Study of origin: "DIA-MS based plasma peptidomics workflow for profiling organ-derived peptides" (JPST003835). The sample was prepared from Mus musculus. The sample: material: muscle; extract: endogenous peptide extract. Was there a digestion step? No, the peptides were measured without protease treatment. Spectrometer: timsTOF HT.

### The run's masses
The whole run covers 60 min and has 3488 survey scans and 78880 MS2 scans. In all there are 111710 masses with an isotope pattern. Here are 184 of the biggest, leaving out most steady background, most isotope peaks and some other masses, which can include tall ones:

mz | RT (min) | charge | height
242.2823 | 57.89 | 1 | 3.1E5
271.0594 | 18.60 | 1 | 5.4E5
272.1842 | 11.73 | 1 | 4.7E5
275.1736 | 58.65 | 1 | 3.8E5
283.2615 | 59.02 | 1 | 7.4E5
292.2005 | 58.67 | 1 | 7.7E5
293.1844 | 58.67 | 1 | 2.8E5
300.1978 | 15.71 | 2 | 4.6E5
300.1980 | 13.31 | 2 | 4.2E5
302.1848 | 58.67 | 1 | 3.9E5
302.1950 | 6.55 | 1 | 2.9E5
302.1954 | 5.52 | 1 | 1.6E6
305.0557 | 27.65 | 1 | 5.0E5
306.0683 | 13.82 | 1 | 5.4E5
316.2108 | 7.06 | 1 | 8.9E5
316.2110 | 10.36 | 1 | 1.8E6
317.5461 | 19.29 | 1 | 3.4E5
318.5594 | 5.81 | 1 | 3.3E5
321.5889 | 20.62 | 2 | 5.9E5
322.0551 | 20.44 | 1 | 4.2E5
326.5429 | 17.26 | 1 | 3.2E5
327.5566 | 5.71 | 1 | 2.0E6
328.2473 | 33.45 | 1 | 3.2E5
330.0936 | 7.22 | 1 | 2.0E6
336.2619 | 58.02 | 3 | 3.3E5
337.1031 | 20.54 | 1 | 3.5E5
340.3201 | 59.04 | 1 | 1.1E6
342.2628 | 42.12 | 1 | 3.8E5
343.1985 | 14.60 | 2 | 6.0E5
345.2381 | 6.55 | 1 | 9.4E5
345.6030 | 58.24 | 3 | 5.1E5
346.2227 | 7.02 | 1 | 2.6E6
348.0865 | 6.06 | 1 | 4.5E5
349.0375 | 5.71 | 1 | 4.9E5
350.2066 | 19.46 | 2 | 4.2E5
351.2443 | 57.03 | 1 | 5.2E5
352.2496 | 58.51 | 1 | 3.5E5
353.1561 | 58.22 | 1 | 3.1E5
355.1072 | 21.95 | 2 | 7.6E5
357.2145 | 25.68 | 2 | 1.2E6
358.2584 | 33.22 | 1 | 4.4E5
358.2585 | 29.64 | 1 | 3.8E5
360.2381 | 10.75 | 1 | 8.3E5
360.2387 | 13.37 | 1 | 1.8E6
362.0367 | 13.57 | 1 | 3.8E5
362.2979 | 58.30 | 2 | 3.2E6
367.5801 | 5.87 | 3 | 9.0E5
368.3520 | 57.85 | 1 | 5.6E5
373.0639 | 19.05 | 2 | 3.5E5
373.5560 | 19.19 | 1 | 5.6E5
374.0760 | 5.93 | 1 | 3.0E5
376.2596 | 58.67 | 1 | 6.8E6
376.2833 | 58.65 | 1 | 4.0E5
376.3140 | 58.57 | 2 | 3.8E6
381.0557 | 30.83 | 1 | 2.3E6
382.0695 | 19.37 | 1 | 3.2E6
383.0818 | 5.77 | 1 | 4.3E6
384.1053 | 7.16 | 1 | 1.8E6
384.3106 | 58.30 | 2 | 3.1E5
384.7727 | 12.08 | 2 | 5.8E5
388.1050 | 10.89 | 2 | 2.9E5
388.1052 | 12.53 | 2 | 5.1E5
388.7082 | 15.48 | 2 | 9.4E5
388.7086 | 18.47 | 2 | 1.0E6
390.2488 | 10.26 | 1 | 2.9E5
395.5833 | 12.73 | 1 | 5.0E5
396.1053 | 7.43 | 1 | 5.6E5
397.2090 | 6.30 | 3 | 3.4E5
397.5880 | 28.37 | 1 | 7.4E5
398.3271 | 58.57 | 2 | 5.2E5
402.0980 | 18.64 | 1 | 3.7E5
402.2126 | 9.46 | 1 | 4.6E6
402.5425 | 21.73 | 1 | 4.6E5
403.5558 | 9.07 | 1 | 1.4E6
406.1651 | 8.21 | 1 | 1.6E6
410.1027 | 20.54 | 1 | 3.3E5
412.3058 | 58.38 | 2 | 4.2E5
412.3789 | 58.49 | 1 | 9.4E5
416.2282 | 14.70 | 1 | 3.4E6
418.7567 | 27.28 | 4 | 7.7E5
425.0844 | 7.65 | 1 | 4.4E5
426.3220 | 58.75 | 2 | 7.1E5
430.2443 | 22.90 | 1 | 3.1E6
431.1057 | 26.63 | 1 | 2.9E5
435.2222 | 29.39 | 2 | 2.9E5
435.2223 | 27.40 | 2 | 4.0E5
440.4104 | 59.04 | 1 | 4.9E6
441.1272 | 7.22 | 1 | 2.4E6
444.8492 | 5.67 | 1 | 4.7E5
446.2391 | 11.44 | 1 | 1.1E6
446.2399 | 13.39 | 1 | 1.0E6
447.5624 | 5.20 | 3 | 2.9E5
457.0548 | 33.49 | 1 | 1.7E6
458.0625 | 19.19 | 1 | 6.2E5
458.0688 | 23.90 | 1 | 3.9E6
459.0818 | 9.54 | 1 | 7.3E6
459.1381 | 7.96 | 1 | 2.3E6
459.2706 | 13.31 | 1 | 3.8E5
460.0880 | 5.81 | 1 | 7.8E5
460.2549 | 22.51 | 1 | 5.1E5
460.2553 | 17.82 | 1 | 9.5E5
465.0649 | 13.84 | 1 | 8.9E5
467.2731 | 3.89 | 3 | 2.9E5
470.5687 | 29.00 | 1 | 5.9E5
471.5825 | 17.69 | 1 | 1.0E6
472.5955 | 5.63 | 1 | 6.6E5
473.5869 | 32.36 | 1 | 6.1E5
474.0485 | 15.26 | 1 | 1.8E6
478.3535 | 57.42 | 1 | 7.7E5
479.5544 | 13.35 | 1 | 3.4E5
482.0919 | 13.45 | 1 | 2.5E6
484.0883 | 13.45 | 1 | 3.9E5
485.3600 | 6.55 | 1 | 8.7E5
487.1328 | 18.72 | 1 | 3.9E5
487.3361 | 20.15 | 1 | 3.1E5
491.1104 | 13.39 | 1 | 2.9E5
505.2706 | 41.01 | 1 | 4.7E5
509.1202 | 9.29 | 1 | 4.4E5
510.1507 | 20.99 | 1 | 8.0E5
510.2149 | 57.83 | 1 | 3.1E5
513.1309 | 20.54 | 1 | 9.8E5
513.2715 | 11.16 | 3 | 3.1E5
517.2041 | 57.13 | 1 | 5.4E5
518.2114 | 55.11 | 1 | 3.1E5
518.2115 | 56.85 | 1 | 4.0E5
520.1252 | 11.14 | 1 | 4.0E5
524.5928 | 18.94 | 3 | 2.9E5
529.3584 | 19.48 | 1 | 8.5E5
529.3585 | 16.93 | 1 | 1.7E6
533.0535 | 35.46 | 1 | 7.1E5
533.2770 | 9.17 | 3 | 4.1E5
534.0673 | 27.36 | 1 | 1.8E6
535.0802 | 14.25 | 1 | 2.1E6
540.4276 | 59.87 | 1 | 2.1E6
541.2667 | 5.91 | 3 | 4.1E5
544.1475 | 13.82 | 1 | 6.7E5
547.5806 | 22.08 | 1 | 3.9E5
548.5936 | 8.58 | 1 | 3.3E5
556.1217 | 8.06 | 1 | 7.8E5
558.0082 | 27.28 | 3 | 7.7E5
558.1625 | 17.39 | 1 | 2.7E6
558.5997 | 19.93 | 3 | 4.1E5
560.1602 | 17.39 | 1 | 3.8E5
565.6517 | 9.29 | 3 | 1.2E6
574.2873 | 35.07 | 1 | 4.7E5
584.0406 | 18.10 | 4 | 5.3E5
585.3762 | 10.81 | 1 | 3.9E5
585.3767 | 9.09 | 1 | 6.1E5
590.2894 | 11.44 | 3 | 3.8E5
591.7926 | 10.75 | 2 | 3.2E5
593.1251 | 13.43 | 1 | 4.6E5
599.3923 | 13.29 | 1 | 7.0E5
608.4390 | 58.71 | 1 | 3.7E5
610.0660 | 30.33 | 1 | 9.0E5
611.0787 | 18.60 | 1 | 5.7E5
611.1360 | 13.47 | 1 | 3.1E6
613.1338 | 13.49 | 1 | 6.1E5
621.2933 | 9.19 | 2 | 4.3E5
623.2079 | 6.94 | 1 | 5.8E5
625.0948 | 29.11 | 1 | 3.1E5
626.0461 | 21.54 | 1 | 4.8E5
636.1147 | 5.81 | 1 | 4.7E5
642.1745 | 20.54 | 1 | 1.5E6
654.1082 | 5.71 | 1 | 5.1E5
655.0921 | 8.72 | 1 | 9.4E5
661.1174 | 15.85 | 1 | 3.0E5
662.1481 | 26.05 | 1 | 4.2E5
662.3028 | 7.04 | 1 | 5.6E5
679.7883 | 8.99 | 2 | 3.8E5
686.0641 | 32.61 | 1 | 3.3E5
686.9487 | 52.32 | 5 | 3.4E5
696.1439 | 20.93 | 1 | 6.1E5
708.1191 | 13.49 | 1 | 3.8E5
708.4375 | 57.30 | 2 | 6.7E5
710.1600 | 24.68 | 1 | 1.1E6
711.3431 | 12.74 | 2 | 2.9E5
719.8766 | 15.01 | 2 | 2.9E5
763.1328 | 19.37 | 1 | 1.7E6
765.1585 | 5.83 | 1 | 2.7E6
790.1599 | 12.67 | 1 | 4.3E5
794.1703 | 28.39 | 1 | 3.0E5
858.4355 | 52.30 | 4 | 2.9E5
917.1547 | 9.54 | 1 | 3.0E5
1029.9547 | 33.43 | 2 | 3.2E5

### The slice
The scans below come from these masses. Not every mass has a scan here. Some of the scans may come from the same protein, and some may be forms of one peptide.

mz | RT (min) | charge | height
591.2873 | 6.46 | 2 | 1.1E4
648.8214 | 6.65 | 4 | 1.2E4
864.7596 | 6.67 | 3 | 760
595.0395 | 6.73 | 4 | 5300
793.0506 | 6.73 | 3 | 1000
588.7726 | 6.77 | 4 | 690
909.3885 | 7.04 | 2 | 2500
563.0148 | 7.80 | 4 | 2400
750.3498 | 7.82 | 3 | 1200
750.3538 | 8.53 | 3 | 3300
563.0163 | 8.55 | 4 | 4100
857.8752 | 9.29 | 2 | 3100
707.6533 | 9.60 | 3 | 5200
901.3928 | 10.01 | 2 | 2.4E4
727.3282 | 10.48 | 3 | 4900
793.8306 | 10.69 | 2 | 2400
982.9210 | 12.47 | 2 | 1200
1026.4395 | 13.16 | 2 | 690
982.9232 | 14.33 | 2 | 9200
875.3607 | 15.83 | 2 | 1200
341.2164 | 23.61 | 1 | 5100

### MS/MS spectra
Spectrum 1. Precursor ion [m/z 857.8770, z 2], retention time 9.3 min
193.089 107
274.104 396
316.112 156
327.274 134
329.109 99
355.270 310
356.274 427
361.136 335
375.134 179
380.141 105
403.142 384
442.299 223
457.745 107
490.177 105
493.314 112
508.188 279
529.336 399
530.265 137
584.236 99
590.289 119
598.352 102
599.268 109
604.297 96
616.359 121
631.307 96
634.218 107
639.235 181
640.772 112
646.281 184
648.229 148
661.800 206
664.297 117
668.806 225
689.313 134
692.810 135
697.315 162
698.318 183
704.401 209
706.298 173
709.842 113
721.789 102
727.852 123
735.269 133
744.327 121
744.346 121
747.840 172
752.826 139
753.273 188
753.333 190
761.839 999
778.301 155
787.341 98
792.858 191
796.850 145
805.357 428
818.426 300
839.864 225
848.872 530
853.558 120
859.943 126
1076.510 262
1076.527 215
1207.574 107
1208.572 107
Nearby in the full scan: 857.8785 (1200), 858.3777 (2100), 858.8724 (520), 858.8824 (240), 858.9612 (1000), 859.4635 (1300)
Peptide candidates:
1) KIISSSSDGSNMEGESS (99%)
From: Seminal vesicle secretory protein 4 (Svs4, P18419)
Peaks accounted for: 274.104 int GES; 316.112 int EGE; 327.274 a3; 355.270 b3; 361.136 y4-H2O; 375.134 int NME; 442.299 b4; 490.177 y5-H2O; 508.188 y5; 529.336 b5; 598.352 b6-H2O; 616.359 b6; 639.235 y6; 668.806 b13++; 697.315 b14++; 735.269 y7-H2O; 752.826 b15-H2O++; 753.273 y7; 753.333 b15-NH3++; 761.839 b15++; 796.850 b16-NH3++; 805.357 b16++; 818.426 b8; 848.872 p-H2O++; 1076.527 b11; 1207.574 b12; 1208.572 b12 M+1

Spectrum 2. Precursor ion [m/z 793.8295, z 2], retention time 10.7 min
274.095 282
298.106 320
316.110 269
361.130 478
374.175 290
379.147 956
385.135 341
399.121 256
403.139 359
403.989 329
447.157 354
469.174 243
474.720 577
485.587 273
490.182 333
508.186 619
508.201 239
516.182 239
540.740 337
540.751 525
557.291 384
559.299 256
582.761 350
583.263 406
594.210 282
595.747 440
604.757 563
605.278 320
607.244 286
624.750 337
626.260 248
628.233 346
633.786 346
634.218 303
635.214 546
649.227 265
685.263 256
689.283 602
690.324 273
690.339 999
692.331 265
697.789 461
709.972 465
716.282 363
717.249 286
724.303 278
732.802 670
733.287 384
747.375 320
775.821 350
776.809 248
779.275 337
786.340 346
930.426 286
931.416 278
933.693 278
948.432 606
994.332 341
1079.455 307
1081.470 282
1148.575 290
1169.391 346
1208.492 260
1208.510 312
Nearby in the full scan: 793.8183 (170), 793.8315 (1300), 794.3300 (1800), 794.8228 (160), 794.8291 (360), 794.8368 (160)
Relative to scan 1, this peptide measures about 128.09 Da lighter. Recurring here: scan 1's y5. Moved by the same mass: scan 1's b8 to 690.324 (b7 here), b11 to 948.432 (b10 here), b12 to 1079.455 (b11 here).
Peptide candidates:
1) IISSSSDGSNMEGESS (90%)
From: Seminal vesicle secretory protein 4 (Svs4, P18419)
Peaks accounted for: 361.130 y4-H2O; 379.147 y4; 447.157 int MEGE; 490.182 y5-H2O; 508.186 y5; 557.291 b6-H2O; 690.324 b7; 930.426 b10-H2O; 931.416 b10-NH3; 948.432 b10; 994.332 y10-H2O; 1079.455 b11; 1169.391 y12-NH3; 1208.510 b12

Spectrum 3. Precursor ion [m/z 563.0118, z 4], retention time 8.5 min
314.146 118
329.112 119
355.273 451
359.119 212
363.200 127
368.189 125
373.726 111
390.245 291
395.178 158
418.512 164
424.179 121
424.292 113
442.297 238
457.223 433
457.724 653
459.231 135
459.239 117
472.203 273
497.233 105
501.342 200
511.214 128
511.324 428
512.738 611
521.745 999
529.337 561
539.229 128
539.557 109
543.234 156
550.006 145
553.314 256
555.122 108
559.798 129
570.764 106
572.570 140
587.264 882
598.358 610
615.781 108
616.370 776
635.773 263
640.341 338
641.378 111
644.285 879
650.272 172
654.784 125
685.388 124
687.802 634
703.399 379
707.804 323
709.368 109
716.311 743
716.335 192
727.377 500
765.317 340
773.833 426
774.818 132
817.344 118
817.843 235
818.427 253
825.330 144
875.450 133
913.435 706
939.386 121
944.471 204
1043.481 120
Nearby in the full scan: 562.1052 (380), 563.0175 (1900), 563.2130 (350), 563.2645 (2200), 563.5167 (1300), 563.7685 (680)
Relative to scan 1, this peptide measures about 534.28 Da heavier. Recurring here: scan 1's b3, b4, b5, b6 and b8.
Peptide candidates:
1) KIISSSSDGSNMEGESSYSKR (99%)
From: Seminal vesicle secretory protein 4 (Svs4, P18419)
Peaks accounted for: 355.273 b3; 390.245 y3; 424.292 b4-H2O; 442.297 b4; 457.223 y8++; 501.342 a5; 511.324 b5-H2O; 512.738 y9-H2O++; 521.745 y9++; 529.337 b5; 553.314 y4; 587.264 y10++; 598.358 b6-H2O; 616.370 b6; 635.773 y11-NH3++; 640.341 y5; 644.285 y11++; 685.388 b7-H2O; 687.802 y12++; 703.399 b7; 707.804 y13-NH3++; 709.368 y6-H2O; 716.311 y13++; 727.377 y6; 765.317 y14-NH3++; 773.833 y14++; 817.344 y15++; 818.427 b8; 875.450 b9; 913.435 y8; 939.386 y18-NH3++; 944.471 b10-H2O

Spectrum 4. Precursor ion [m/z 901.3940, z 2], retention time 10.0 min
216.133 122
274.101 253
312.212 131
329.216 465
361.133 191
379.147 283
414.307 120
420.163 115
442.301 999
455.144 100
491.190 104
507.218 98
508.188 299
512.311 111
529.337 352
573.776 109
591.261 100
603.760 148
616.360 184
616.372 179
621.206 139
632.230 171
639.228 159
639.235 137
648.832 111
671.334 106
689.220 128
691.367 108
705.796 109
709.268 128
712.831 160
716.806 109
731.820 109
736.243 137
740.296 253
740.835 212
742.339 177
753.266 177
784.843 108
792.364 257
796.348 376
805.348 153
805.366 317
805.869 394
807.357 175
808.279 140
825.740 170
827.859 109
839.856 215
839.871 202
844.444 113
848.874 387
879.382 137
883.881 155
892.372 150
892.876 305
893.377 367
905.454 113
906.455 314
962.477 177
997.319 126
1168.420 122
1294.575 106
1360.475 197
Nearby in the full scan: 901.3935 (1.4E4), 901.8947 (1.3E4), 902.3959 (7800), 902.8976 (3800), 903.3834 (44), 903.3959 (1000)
Relative to scan 1, this peptide measures about 87.03 Da heavier. Shared peaks include that scan's y5, y6 and y7. Shifted by that mass, divided by the ion's charge: that scan's b3 to 442.301 (b4 here), b4 to 529.337 (b5 here), b5 to 616.372 (b6 here), b8 to 905.454 (b9 here), b14++ to 740.835 (b15++ here).
Peptide candidates:
1) SKIISSSSDGSNMEGESS (99%)
From: Seminal vesicle secretory protein 4 (Svs4, P18419)
Peaks accounted for: 216.133 b2; 274.101 int GES; 329.216 b3; 361.133 y4-H2O; 379.147 y4; 414.307 a4; 442.301 b4; 508.188 y5; 512.311 b5-NH3; 529.337 b5; 573.776 b12-NH3++; 616.372 b6; 621.206 y6-H2O; 639.228 y6; 731.820 b15-H2O++; 736.243 y7-NH3; 740.835 b15++; 753.266 y7; 796.348 b16-H2O++; 805.348 b16++; 839.871 b17-H2O++; 848.874 b17++; 892.372 p-H2O++; 892.876 p-NH3++; 893.377 p-NH3++ M+1; 905.454 b9; 962.477 b10; 1168.420 y12-H2O; 1294.575 b13; 1360.475 y14

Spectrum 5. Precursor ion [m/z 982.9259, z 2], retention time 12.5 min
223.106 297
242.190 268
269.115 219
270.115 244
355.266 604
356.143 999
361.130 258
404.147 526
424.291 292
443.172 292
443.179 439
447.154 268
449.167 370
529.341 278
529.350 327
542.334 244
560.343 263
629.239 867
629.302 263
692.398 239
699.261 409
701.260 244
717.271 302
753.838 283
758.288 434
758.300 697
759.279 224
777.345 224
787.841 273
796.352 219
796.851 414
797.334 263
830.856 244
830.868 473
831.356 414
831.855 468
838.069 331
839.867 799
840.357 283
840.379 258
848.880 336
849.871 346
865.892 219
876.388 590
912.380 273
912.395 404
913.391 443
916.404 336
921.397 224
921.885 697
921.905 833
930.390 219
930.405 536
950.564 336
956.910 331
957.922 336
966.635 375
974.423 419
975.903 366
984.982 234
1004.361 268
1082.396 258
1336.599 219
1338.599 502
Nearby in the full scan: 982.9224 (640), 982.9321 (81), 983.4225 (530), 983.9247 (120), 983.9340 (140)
Against scan 1, the neutral mass is about 250.10 Da heavier. Shared peaks include that scan's b3 and b5. Moved by the same mass, divided by the ion's charge: scan 1's b16++ to 930.405 (b18++ here), y5 to 758.288 (y7 here).
Peptide candidates:
1) KIISSSSDGSNMEGESSYS (99%)
From: Seminal vesicle secretory protein 4 (Svs4, P18419)
Peaks accounted for: 242.190 b2; 269.115 y2; 355.266 b3; 356.143 y3; 424.291 b4-H2O; 443.179 y4; 447.154 int MEGE; 529.341 b5; 629.239 y6; 758.288 y7; 796.352 b16-H2O++; 796.851 b16-NH3++; 839.867 b17-H2O++; 840.357 b17-NH3++; 848.880 b17++; 921.397 b18-H2O++; 921.885 b18-NH3++; 930.405 b18++; 974.423 p-NH3++; 1336.599 b13

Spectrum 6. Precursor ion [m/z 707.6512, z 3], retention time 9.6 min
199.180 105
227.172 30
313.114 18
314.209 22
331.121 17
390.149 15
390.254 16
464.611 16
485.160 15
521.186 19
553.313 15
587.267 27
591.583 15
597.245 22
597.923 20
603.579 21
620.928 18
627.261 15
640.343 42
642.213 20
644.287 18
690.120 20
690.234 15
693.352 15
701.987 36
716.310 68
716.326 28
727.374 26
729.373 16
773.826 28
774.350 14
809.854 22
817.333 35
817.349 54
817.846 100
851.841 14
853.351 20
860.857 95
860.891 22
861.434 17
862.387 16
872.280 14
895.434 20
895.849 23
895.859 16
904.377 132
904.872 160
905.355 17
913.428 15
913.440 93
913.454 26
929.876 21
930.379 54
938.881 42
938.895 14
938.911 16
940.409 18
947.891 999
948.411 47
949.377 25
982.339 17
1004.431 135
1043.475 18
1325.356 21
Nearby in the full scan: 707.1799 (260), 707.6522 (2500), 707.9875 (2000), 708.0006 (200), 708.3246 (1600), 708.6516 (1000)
Compared with scan 3, the neutral mass is about 128.09 Da lighter. Recurring here: scan 3's y5, y6, y8, y10++, y11++, y13++, y14++ and y15++. Shifted by that mass: that scan's b4 to 314.209 (b3 here).
Peptide candidates:
1) IISSSSDGSNMEGESSYSKR (99%)
From: Seminal vesicle secretory protein 4 (Svs4, P18419)
Peaks accounted for: 199.180 a2; 227.172 b2; 314.209 b3; 553.313 y4; 587.267 y10++; 640.343 y5; 644.287 y11++; 701.987 p-NH3+++; 716.310 y13++; 727.374 y6; 773.826 y14++; 817.349 y15++; 817.846 y15++ M+1; 851.841 y16-H2O++; 860.857 y16++; 895.434 y8-H2O; 895.859 y17-NH3++; 904.377 y17++; 904.872 y17++ M+1; 913.440 y8; 938.881 y18-H2O++; 947.891 y18++; 948.411 b10; 1004.431 y19++

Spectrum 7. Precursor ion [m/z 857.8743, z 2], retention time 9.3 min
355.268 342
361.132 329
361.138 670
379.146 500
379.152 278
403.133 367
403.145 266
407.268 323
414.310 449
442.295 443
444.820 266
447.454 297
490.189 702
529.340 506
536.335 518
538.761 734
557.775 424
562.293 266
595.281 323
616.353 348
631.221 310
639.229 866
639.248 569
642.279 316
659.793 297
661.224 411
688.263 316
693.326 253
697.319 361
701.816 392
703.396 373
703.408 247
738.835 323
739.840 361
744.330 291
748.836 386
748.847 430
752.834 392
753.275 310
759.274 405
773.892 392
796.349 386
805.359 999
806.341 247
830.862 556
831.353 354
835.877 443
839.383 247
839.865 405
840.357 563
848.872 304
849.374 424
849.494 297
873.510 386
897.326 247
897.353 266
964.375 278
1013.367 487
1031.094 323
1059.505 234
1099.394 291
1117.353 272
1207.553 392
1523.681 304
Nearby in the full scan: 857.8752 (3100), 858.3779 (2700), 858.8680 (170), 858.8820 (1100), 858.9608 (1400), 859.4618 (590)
The same precursor as scan 1 and at about the same time. Shared peaks include scan 1's b3, b4, b5, b12, b14++, b16++, y6 and y7.
Peptide candidates:
1) KIISSSSDGSNMEGESS (98%)
From: Seminal vesicle secretory protein 4 (Svs4, P18419)
Peaks accounted for: 355.268 b3; 361.138 y4-H2O; 379.146 y4; 403.145 int EGES; 414.310 a4; 442.295 b4; 529.340 b5; 538.761 b11++; 595.281 b12-H2O++; 639.229 y6; 659.793 b13-H2O++; 697.319 b14++; 703.396 b7; 752.834 b15-H2O++; 753.275 y7; 796.349 b16-H2O++; 805.359 b16++; 848.872 p-H2O++; 849.374 p-NH3++; 897.326 y9; 1059.505 b11-NH3; 1099.394 y11; 1207.553 b12

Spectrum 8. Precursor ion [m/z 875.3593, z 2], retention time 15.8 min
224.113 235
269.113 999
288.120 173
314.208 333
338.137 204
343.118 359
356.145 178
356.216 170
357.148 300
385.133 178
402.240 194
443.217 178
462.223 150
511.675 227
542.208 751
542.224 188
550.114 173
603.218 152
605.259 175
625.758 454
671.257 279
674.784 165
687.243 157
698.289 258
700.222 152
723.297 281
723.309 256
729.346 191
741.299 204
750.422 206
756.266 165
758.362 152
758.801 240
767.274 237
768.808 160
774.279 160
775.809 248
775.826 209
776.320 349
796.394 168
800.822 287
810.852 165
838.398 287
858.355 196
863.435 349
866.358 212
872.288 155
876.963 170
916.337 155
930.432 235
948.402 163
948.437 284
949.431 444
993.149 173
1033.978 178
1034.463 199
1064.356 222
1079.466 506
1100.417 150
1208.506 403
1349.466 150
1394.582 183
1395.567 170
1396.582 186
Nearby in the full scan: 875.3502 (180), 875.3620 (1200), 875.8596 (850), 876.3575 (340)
Against scan 2, the neutral mass is about 163.06 Da heavier. Shared peaks include scan 2's b10, b11 and b12. Moved by the same mass: that scan's y4 to 542.208 (y5 here), y5 to 671.257 (y6 here).
Peptide candidates:
1) IISSSSDGSNMEGESSY (99%)
From: Seminal vesicle secretory protein 4 (Svs4, P18419)
Peaks accounted for: 269.113 y2; 314.208 b3; 338.137 y3-H2O; 356.145 y3; 542.208 y5; 671.257 y6; 729.346 b8-H2O; 866.358 p-H2O++; 916.337 y8; 930.432 b10-H2O; 948.437 b10; 1079.466 b11; 1208.506 b12; 1349.466 y13; 1394.582 b14

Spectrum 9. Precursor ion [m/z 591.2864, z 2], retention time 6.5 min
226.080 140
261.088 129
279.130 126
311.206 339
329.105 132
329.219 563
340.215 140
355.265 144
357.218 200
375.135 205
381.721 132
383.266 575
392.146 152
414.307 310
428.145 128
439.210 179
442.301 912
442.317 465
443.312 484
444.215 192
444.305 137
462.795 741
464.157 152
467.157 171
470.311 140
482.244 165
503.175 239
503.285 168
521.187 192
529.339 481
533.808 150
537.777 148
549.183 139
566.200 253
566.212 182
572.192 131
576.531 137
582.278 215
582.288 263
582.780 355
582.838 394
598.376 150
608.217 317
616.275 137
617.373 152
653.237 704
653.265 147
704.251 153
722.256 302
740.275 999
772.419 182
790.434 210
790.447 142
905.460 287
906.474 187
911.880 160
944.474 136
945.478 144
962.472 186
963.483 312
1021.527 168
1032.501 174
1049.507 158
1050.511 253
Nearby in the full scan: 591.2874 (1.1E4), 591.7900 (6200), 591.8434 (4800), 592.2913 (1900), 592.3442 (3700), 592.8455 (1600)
Relative to scan 4, this peptide measures about 620.22 Da lighter. The peaks in common include that scan's b3, b4, b5, b9 and b10. Moved by the same mass: that scan's y14 to 740.275 (y8 here).
Peptide candidates:
1) SKIISSSSDGSN (99%)
From: Seminal vesicle secretory protein 4 (Svs4, P18419)
Peaks accounted for: 311.206 b3-H2O; 329.219 b3; 392.146 y4; 414.307 a4; 442.301 b4; 529.339 b5; 549.183 y6-NH3; 566.200 y6; 582.278 p-H2O++; 582.780 p-NH3++; 653.237 y7; 722.256 y8-H2O; 740.275 y8; 772.419 b8-H2O; 790.434 b8; 905.460 b9; 944.474 b10-H2O; 945.478 b10-H2O M+1; 962.472 b10; 1032.501 b11-NH3; 1049.507 b11

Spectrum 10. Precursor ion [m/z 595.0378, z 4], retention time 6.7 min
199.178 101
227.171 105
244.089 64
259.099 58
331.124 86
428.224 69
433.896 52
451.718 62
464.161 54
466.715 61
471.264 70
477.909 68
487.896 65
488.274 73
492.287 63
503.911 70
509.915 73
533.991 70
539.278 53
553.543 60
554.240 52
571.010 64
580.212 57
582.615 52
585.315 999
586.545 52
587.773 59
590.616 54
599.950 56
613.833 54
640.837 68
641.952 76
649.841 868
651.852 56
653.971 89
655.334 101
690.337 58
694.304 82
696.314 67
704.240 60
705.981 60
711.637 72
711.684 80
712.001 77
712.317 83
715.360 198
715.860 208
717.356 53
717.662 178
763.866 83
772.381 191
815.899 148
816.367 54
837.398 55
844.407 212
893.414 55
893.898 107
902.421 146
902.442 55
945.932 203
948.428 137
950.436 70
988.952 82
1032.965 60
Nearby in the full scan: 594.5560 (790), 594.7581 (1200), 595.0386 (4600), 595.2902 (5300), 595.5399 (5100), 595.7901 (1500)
Compared with scan 6, the neutral mass is about 256.19 Da heavier. Recurring here: scan 6's b10. Moved by the same mass, divided by the ion's charge: scan 6's y10++ to 715.360 (y12++ here), y11++ to 772.381 (y13++ here), y13++ to 844.407 (y15++ here), y16++ to 988.952 (y18++ here).
Peptide candidates:
1) IISSSSDGSNMEGESSYSKRKK (90%)
From: Seminal vesicle secretory protein 4 (Svs4, P18419)
Peaks accounted for: 199.178 a2; 488.274 b5; 492.287 y8++; 585.315 y10++; 640.837 y11-H2O++; 649.841 y11++; 690.337 b7; 715.360 y12++; 715.860 y12++ M+1; 717.662 y20+++; 763.866 y13-NH3++; 772.381 y13++; 815.899 y14++; 816.367 b9-H2O; 844.407 y15++; 893.414 y16-NH3++; 948.428 b10; 988.952 y18++

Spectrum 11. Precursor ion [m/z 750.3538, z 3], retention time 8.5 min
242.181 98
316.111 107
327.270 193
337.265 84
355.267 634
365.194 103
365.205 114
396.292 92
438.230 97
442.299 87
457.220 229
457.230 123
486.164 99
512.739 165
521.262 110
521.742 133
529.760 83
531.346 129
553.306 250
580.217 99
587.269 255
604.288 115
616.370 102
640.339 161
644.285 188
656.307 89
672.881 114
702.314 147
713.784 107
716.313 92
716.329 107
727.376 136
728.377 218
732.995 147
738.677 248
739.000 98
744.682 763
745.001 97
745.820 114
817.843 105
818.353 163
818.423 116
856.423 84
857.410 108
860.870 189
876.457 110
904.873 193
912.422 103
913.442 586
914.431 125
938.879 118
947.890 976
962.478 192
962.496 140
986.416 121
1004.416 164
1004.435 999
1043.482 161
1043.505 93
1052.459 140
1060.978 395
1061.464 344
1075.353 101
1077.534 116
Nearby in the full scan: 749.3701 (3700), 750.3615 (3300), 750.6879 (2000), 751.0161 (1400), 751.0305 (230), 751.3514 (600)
The same neutral mass as scan 3, in a different charge state and at about the same time. The peaks in common include scan 3's y5, y6, y8, y8++, y9++, y10++, y11++ and y13++.
Peptide candidates:
1) KIISSSSDGSNMEGESSYSKR (99%)
From: Seminal vesicle secretory protein 4 (Svs4, P18419)
Peaks accounted for: 327.270 a3; 337.265 b3-H2O; 355.267 b3; 438.230 b9++; 442.299 b4; 457.220 y8++; 512.739 y9-H2O++; 521.742 y9++; 529.760 b11-H2O++; 553.306 y4; 587.269 y10++; 604.288 b12++; 616.370 b6; 640.339 y5; 644.285 y11++; 716.313 y13++; 727.376 y6; 744.682 p-NH3+++; 818.423 b8; 856.423 y7; 860.870 y16++; 913.442 y8; 938.879 y18-H2O++; 947.890 y18++; 962.478 b10; 1004.435 y19++; 1052.459 y20-NH3++; 1060.978 y20++

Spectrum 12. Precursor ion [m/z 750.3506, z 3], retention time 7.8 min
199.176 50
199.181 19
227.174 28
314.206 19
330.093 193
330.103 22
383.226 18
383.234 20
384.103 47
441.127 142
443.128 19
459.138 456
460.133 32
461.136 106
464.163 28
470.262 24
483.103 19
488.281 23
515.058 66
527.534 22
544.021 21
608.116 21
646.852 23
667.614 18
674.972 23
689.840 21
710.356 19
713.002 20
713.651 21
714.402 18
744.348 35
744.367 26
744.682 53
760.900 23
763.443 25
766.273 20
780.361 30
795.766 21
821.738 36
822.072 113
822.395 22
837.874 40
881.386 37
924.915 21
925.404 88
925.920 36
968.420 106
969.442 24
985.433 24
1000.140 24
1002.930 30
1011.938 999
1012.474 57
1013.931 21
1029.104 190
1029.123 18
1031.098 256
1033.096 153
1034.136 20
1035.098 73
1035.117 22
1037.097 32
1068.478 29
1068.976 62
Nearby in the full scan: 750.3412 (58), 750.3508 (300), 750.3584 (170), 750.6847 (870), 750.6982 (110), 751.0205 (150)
Relative to scan 10, this peptide measures about 128.09 Da lighter. Recurring here: that scan's b5. Moved by the same mass, divided by the ion's charge: that scan's y15++ to 780.361 (y14++ here), y18++ to 924.915 (y17++ here).
Peptide candidates:
1) IISSSSDGSNMEGESSYSKRK (90%)
From: Seminal vesicle secretory protein 4 (Svs4, P18419)
Peaks accounted for: 199.181 a2; 227.174 b2; 314.206 b3; 383.226 b4-H2O; 470.262 b5-H2O; 488.281 b5; 744.348 p-H2O+++; 744.682 p-NH3+++; 780.361 y14++; 837.874 y15++; 881.386 y16++; 924.915 y17++; 968.420 y18++; 1002.930 y19-H2O++; 1011.938 y19++; 1068.478 y20++; 1068.976 y20++ M+1

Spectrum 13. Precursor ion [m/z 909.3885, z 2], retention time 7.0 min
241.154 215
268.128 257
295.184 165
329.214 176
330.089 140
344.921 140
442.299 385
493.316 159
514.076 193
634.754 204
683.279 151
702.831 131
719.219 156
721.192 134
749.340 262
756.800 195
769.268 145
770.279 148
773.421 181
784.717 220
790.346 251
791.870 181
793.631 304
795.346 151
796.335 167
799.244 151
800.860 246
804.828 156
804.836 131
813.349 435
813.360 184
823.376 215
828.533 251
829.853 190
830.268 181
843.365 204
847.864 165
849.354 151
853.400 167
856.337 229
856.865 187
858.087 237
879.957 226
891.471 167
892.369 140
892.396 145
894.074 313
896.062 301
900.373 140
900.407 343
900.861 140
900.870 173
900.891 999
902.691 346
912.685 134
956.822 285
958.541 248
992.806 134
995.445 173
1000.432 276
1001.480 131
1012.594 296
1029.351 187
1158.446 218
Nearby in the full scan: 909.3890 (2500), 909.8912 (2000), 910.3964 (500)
Against scan 4, the neutral mass is about 15.99 Da heavier. The peaks in common include scan 4's b3 and b4. Shifted by that mass, divided by the ion's charge: scan 4's b16++ to 813.349, b17++ to 856.865, y7 to 769.268.
Peptide candidates:
1) SKIISSSSDGSNM[Oxidation]EGESS (90%)
From: Seminal vesicle secretory protein 4 (Svs4, P18419)
Peaks accounted for: 329.214 b3; 442.299 b4; 769.268 y7; 804.836 b16-NH3++; 813.349 b16++; 847.864 b17-H2O++; 856.865 b17++; 900.373 p-H2O++; 900.870 p-NH3++

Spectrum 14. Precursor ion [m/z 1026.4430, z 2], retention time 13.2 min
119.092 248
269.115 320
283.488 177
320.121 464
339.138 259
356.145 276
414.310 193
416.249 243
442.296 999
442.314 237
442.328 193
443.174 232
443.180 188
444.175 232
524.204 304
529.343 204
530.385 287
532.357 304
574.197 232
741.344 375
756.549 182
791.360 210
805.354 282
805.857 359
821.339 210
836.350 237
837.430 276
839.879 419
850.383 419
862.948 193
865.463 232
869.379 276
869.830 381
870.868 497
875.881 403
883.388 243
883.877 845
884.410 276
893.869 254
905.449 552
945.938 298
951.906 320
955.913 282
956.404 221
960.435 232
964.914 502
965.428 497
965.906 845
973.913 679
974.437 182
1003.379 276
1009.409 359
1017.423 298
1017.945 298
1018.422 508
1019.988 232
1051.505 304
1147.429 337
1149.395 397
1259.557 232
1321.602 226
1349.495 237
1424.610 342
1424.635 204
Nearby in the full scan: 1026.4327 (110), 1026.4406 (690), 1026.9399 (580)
Compared with scan 5, the neutral mass is about 87.03 Da heavier. Shared peaks include scan 5's y2, y3 and y4. Shifted by that mass, divided by the ion's charge: scan 5's b3 to 442.296 (b4 here), b18++ to 973.913 (b19++ here).
Peptide candidates:
1) SKIISSSSDGSNMEGESSYS (90%)
From: Seminal vesicle secretory protein 4 (Svs4, P18419)
Peaks accounted for: 269.115 y2; 356.145 y3; 414.310 a4; 442.296 b4; 443.180 y4; 529.343 b5; 805.354 b16++; 805.857 b16++ M+1; 839.879 b17-H2O++; 883.388 b18-H2O++; 883.877 b18-NH3++; 905.449 b9; 964.914 b19-H2O++; 973.913 b19++; 1003.379 y9; 1017.423 p-H2O++; 1017.945 p-NH3++; 1147.429 y11; 1349.495 y13

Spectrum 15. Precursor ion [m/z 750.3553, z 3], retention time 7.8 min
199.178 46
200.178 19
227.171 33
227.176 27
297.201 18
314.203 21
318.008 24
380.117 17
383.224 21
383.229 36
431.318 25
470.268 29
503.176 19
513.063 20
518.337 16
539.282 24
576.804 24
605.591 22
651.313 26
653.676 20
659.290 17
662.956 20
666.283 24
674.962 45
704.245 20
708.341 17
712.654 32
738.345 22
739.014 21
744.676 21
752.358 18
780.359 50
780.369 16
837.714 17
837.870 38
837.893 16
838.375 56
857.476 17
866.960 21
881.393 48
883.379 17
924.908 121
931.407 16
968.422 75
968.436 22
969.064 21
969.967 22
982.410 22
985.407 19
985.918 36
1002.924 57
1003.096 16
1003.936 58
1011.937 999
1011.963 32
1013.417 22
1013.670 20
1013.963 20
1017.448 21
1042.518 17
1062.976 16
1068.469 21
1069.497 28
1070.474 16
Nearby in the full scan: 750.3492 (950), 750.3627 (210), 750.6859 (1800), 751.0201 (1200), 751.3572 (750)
The same precursor as scan 12 and at about the same time. The peaks in common include that scan's b3, y14++, y15++, y16++, y17++, y18++, y19++ and y20++.
Peptide candidates:
1) IISSSSDGSNMEGESSYSKRK (99%)
From: Seminal vesicle secretory protein 4 (Svs4, P18419)
Peaks accounted for: 199.178 a2; 227.176 b2; 314.203 b3; 383.229 b4-H2O; 470.268 b5-H2O; 518.337 y4; 651.313 y11++; 674.962 y19+++; 708.341 y12++; 712.654 y20+++; 744.676 p-NH3+++; 780.359 y14++; 837.870 y15++; 838.375 y15++ M+1; 881.393 y16++; 924.908 y17++; 931.407 b10-NH3; 968.422 y18++; 1002.924 y19-H2O++; 1011.937 y19++; 1068.469 y20++

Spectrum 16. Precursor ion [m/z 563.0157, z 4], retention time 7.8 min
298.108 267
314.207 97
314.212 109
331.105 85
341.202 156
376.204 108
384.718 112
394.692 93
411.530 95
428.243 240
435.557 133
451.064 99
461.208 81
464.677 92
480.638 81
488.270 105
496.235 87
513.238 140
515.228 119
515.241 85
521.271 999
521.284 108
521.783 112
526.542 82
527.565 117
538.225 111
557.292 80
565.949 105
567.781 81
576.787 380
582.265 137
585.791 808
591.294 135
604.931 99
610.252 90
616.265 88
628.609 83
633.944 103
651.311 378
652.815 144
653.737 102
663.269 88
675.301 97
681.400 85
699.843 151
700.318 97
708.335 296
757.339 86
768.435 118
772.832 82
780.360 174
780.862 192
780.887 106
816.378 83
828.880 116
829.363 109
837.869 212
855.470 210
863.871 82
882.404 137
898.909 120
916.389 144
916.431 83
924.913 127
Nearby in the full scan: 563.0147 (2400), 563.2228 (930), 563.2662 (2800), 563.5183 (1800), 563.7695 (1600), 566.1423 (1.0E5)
Same neutral mass as scan 12, at another charge and at about the same time. Recurring here: scan 12's b3, b5, y14++, y15++ and y17++.
Peptide candidates:
1) IISSSSDGSNMEGESSYSKRK (99%)
From: Seminal vesicle secretory protein 4 (Svs4, P18419)
Peaks accounted for: 314.207 b3; 341.202 y5++; 376.204 y6-NH3++; 384.718 y6++; 428.243 y7++; 488.270 b5; 521.271 y9++; 557.292 b6-H2O; 576.787 y10-H2O++; 585.791 y10++; 651.311 y11++; 681.400 y5; 708.335 y12++; 768.435 y6; 780.360 y14++; 780.862 y14++ M+1; 816.378 b9-H2O; 828.880 y15-H2O++; 829.363 y15-NH3++; 837.869 y15++; 855.470 y7; 916.389 y17-NH3++; 924.913 y17++

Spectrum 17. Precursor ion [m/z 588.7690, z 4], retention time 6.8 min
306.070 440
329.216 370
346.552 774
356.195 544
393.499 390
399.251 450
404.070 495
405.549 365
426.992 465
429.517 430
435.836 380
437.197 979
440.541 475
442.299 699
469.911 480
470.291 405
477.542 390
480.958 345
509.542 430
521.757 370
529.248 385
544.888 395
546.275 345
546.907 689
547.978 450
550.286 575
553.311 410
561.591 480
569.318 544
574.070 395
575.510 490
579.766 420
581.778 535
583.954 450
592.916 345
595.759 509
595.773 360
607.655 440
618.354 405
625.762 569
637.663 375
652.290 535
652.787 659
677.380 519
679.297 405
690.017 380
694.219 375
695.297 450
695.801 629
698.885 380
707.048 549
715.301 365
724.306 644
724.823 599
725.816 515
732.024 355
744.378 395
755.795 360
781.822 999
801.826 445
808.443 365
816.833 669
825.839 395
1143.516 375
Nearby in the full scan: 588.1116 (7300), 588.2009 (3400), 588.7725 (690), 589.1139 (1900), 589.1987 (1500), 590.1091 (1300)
Peptide candidates:
1) SKIISSSSDGSNM[Oxidation]EGESSYSKR (90%)
From: Seminal vesicle secretory protein 4 (Svs4, P18419)
Peaks accounted for: 329.216 b3; 442.299 b4; 553.311 y4; 652.290 y11++; 652.787 y11++ M+1; 695.801 y12++; 715.301 y13-H2O++; 724.306 y13++; 781.822 y14++; 816.833 y15-NH3++

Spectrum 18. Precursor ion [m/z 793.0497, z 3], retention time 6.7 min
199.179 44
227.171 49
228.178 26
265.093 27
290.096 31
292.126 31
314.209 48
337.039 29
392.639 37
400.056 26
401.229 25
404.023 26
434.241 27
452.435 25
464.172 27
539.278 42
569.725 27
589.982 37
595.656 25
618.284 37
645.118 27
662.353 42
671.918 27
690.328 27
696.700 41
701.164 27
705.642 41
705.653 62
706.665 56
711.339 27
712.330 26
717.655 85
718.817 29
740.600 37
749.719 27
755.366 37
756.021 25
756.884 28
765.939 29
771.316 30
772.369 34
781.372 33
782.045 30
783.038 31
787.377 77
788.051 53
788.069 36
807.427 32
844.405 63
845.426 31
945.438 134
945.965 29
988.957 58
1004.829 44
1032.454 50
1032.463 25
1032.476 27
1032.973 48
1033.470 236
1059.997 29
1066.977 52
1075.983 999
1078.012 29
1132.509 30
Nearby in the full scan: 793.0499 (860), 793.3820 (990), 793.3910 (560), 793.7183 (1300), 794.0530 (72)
Same neutral mass as scan 10, in a different charge state and at about the same time. The peaks in common include that scan's b7, y13++, y15++, y18++ and y20+++.
Peptide candidates:
1) IISSSSDGSNMEGESSYSKRKK (90%)
From: Seminal vesicle secretory protein 4 (Svs4, P18419)
Peaks accounted for: 199.179 a2; 227.171 b2; 290.096 int SSD; 314.209 b3; 690.328 b7; 717.655 y20+++; 772.369 y13++; 787.377 p-NH3+++; 844.405 y15++; 945.438 y17++; 988.957 y18++; 1032.463 y19++; 1032.973 y19++ M+1; 1066.977 y20-H2O++; 1075.983 y20++; 1132.509 y21++

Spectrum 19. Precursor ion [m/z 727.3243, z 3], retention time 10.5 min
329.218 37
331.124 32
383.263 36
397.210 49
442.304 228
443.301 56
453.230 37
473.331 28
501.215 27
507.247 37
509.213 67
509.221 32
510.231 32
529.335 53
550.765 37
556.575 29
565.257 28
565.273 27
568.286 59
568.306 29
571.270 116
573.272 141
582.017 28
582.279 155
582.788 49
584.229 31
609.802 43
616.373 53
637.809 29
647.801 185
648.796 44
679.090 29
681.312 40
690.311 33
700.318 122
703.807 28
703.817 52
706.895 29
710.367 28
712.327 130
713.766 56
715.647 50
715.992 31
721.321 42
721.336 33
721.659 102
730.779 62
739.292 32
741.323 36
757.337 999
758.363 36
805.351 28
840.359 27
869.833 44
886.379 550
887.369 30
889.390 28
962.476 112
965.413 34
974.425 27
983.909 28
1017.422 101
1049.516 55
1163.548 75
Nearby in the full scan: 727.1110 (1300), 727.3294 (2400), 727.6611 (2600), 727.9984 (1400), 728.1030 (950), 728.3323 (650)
Relative to scan 14, the neutral mass is about 128.08 Da heavier. The peaks in common include scan 14's b4, b5 and b16++. Moved by the same mass: that scan's y4 to 571.270 (y5 here).
Peptide candidates:
1) SKIISSSSDGSNMEGESSYSK (99%)
From: Seminal vesicle secretory protein 4 (Svs4, P18419)
Peaks accounted for: 329.218 b3; 397.210 y3; 442.304 b4; 453.230 b9++; 509.213 y9++; 529.335 b5; 571.270 y5; 573.272 b12-H2O++; 582.279 b12++; 616.373 b6; 647.801 b13++; 700.318 y6; 703.807 b14-NH3++; 712.327 b14++; 721.321 p-H2O+++; 721.659 p-NH3+++; 730.779 y14-NH3++; 739.292 y14++; 757.337 y7; 805.351 b16++; 840.359 b17-NH3++; 869.833 y17++; 886.379 y8; 962.476 b10; 965.413 b19-NH3++; 974.425 y19-NH3++; 1017.422 y9; 1049.516 b11; 1163.548 b12

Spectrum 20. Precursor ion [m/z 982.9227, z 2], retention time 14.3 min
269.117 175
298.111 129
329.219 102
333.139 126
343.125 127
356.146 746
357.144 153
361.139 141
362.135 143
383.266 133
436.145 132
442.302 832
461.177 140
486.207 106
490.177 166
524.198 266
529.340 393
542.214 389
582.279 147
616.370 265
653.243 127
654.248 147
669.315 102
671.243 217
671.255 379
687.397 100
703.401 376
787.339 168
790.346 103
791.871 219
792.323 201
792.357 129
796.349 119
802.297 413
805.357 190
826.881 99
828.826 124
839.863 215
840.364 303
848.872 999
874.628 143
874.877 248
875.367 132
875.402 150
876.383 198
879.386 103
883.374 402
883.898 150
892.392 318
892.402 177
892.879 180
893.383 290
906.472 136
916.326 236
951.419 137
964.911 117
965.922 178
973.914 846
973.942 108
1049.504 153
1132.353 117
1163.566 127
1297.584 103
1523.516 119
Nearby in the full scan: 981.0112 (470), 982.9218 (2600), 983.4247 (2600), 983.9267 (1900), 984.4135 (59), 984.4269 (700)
Compared with scan 14, the neutral mass is about 87.04 Da lighter. The peaks in common include scan 14's b4, b5 and b16++. Shifted by that mass: that scan's y4 to 356.146 (y3 here), y9 to 916.326 (y8 here).
Peptide candidates:
1) SKIISSSSDGSNMEGESSY (99%)
From: Seminal vesicle secretory protein 4 (Svs4, P18419)
Peaks accounted for: 269.117 y2; 329.219 b3; 356.146 y3; 361.139 int GESS; 442.302 b4; 524.198 y5-H2O; 529.340 b5; 542.214 y5; 582.279 b12++; 616.370 b6; 653.243 y6-H2O; 671.255 y6; 703.401 b7; 796.349 b16-H2O++; 802.297 y7; 805.357 b16++; 839.863 b17-H2O++; 840.364 b17-NH3++; 848.872 b17++; 883.374 b18-H2O++; 892.392 b18++; 916.326 y8; 973.914 p-H2O++; 1049.504 b11; 1163.566 b12

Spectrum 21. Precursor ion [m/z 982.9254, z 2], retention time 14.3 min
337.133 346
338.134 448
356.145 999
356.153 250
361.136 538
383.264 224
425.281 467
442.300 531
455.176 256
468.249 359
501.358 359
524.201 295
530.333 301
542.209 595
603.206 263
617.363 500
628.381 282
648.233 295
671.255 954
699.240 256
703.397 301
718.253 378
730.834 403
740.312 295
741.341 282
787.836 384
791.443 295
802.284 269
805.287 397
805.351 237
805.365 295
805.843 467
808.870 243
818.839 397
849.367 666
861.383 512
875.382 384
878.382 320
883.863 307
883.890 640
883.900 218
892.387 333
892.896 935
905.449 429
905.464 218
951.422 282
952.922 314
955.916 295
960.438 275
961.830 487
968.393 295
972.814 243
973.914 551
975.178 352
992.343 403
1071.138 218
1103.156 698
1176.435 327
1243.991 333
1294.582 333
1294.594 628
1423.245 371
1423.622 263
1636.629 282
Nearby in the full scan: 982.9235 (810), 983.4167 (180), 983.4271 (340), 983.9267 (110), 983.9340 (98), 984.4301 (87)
The same precursor as scan 20 and at about the same time. The peaks in common include that scan's b4, b7, b16++, b18++, y3, y5, y6 and y7.
Peptide candidates:
1) SKIISSSSDGSNMEGESSY (99%)
From: Seminal vesicle secretory protein 4 (Svs4, P18419)
Peaks accounted for: 338.134 y3-H2O; 356.145 y3; 361.136 int GESS; 425.281 b4-NH3; 442.300 b4; 524.201 y5-H2O; 542.209 y5; 671.255 y6; 703.397 b7; 802.284 y7; 805.351 b16++; 883.863 b18-NH3++; 892.387 b18++; 905.464 b9; 973.914 p-H2O++; 1294.594 b13; 1423.622 b14; 1636.629 y16

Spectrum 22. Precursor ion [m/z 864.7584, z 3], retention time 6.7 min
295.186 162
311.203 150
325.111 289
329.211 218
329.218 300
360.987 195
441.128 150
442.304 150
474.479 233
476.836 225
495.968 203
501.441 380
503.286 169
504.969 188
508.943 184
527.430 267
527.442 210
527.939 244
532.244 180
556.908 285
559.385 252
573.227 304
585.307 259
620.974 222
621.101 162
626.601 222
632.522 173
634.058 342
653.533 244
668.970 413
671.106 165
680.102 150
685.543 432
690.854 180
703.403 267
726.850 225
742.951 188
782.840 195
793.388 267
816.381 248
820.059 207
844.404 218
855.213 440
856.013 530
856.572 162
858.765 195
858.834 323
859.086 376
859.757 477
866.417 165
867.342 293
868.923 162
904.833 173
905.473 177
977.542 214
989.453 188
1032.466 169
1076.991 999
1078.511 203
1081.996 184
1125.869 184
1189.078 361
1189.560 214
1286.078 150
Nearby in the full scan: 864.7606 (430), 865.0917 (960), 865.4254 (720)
Against scan 18, this peptide measures about 215.13 Da heavier. The peaks in common include that scan's y15++ and y19++. Moved by the same mass: that scan's b2 to 442.304 (b4 here), b7 to 905.473 (b9 here).
Peptide candidates:
1) SKIISSSSDGSNMEGESSYSKRKK (90%)
From: Seminal vesicle secretory protein 4 (Svs4, P18419)
Peaks accounted for: 311.203 b3-H2O; 329.218 b3; 442.304 b4; 585.307 y10++; 703.403 b7; 844.404 y15++; 858.765 p-H2O+++; 859.086 p-NH3+++; 905.473 b9; 1032.466 y19++; 1189.078 y22++

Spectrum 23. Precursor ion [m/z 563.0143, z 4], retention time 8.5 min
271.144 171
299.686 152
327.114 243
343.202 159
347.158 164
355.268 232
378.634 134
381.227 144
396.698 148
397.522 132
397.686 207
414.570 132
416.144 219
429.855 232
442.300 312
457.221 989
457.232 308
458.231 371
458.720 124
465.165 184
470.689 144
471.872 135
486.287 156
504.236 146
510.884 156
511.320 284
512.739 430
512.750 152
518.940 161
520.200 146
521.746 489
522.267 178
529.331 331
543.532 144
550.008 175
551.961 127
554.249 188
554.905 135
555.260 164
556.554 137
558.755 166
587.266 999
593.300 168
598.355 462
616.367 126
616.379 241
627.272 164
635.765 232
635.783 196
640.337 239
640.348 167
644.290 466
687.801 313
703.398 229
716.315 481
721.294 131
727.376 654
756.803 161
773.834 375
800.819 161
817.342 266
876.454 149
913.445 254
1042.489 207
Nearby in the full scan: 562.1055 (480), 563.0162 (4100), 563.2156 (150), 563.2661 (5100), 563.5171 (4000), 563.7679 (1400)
The same precursor as scan 3 and at about the same time. Recurring here: that scan's y8++, y9++, y10++, y11++, y12++, y13++, y14++ and y15++.
Peptide candidates:
1) KIISSSSDGSNMEGESSYSKR (99%)
From: Seminal vesicle secretory protein 4 (Svs4, P18419)
Peaks accounted for: 299.686 b6-H2O++; 343.202 b7-H2O++; 355.268 b3; 429.855 y11+++; 442.300 b4; 457.221 y8++; 511.320 b5-H2O; 512.739 y9-H2O++; 521.746 y9++; 529.331 b5; 558.755 p-NH3++++; 587.266 y10++; 598.355 b6-H2O; 616.367 b6; 635.765 y11-NH3++; 640.337 y5; 644.290 y11++; 687.801 y12++; 703.398 b7; 716.315 y13++; 727.376 y6; 773.834 y14++; 817.342 y15++; 913.445 y8; 1042.489 y9

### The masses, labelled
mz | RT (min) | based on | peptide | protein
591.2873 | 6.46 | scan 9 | SKIISSSSDGSN | Svs4
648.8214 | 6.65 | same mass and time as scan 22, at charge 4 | SKIISSSSDGSNMEGESSYSKRKK | Svs4
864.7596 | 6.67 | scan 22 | SKIISSSSDGSNMEGESSYSKRKK | Svs4
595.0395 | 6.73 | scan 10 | IISSSSDGSNMEGESSYSKRKK | Svs4
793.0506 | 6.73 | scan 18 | IISSSSDGSNMEGESSYSKRKK | Svs4
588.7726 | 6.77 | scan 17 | SKIISSSSDGSNM[Oxidation]EGESSYSKR | Svs4
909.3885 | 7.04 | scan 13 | SKIISSSSDGSNM[Oxidation]EGESS | Svs4
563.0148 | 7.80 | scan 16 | IISSSSDGSNMEGESSYSKRK | Svs4
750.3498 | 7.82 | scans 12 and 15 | IISSSSDGSNMEGESSYSKRK | Svs4
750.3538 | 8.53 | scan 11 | KIISSSSDGSNMEGESSYSKR | Svs4
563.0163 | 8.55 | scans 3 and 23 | KIISSSSDGSNMEGESSYSKR | Svs4
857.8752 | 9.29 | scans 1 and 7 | KIISSSSDGSNMEGESS | Svs4
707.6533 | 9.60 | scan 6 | IISSSSDGSNMEGESSYSKR | Svs4
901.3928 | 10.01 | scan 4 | SKIISSSSDGSNMEGESS | Svs4
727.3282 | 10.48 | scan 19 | SKIISSSSDGSNMEGESSYSK | Svs4
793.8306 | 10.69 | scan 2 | IISSSSDGSNMEGESS | Svs4
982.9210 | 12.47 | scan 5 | KIISSSSDGSNMEGESSYS | Svs4
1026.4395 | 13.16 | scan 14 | SKIISSSSDGSNMEGESSYS | Svs4
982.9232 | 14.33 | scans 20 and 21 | SKIISSSSDGSNMEGESSY | Svs4
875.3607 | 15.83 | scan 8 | IISSSSDGSNMEGESSY | Svs4
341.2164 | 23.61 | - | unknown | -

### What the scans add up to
- Scans 1, 2, 3, 4, 5, 6, 7, 8, 9, 10, 11, 12, 13, 14, 15, 16, 17, 18, 19, 20, 21, 22 and 23: 15 peptides of Seminal vesicle secretory protein 4 (Svs4, P18419). These scans cover residues 81-104 of its 113 residues.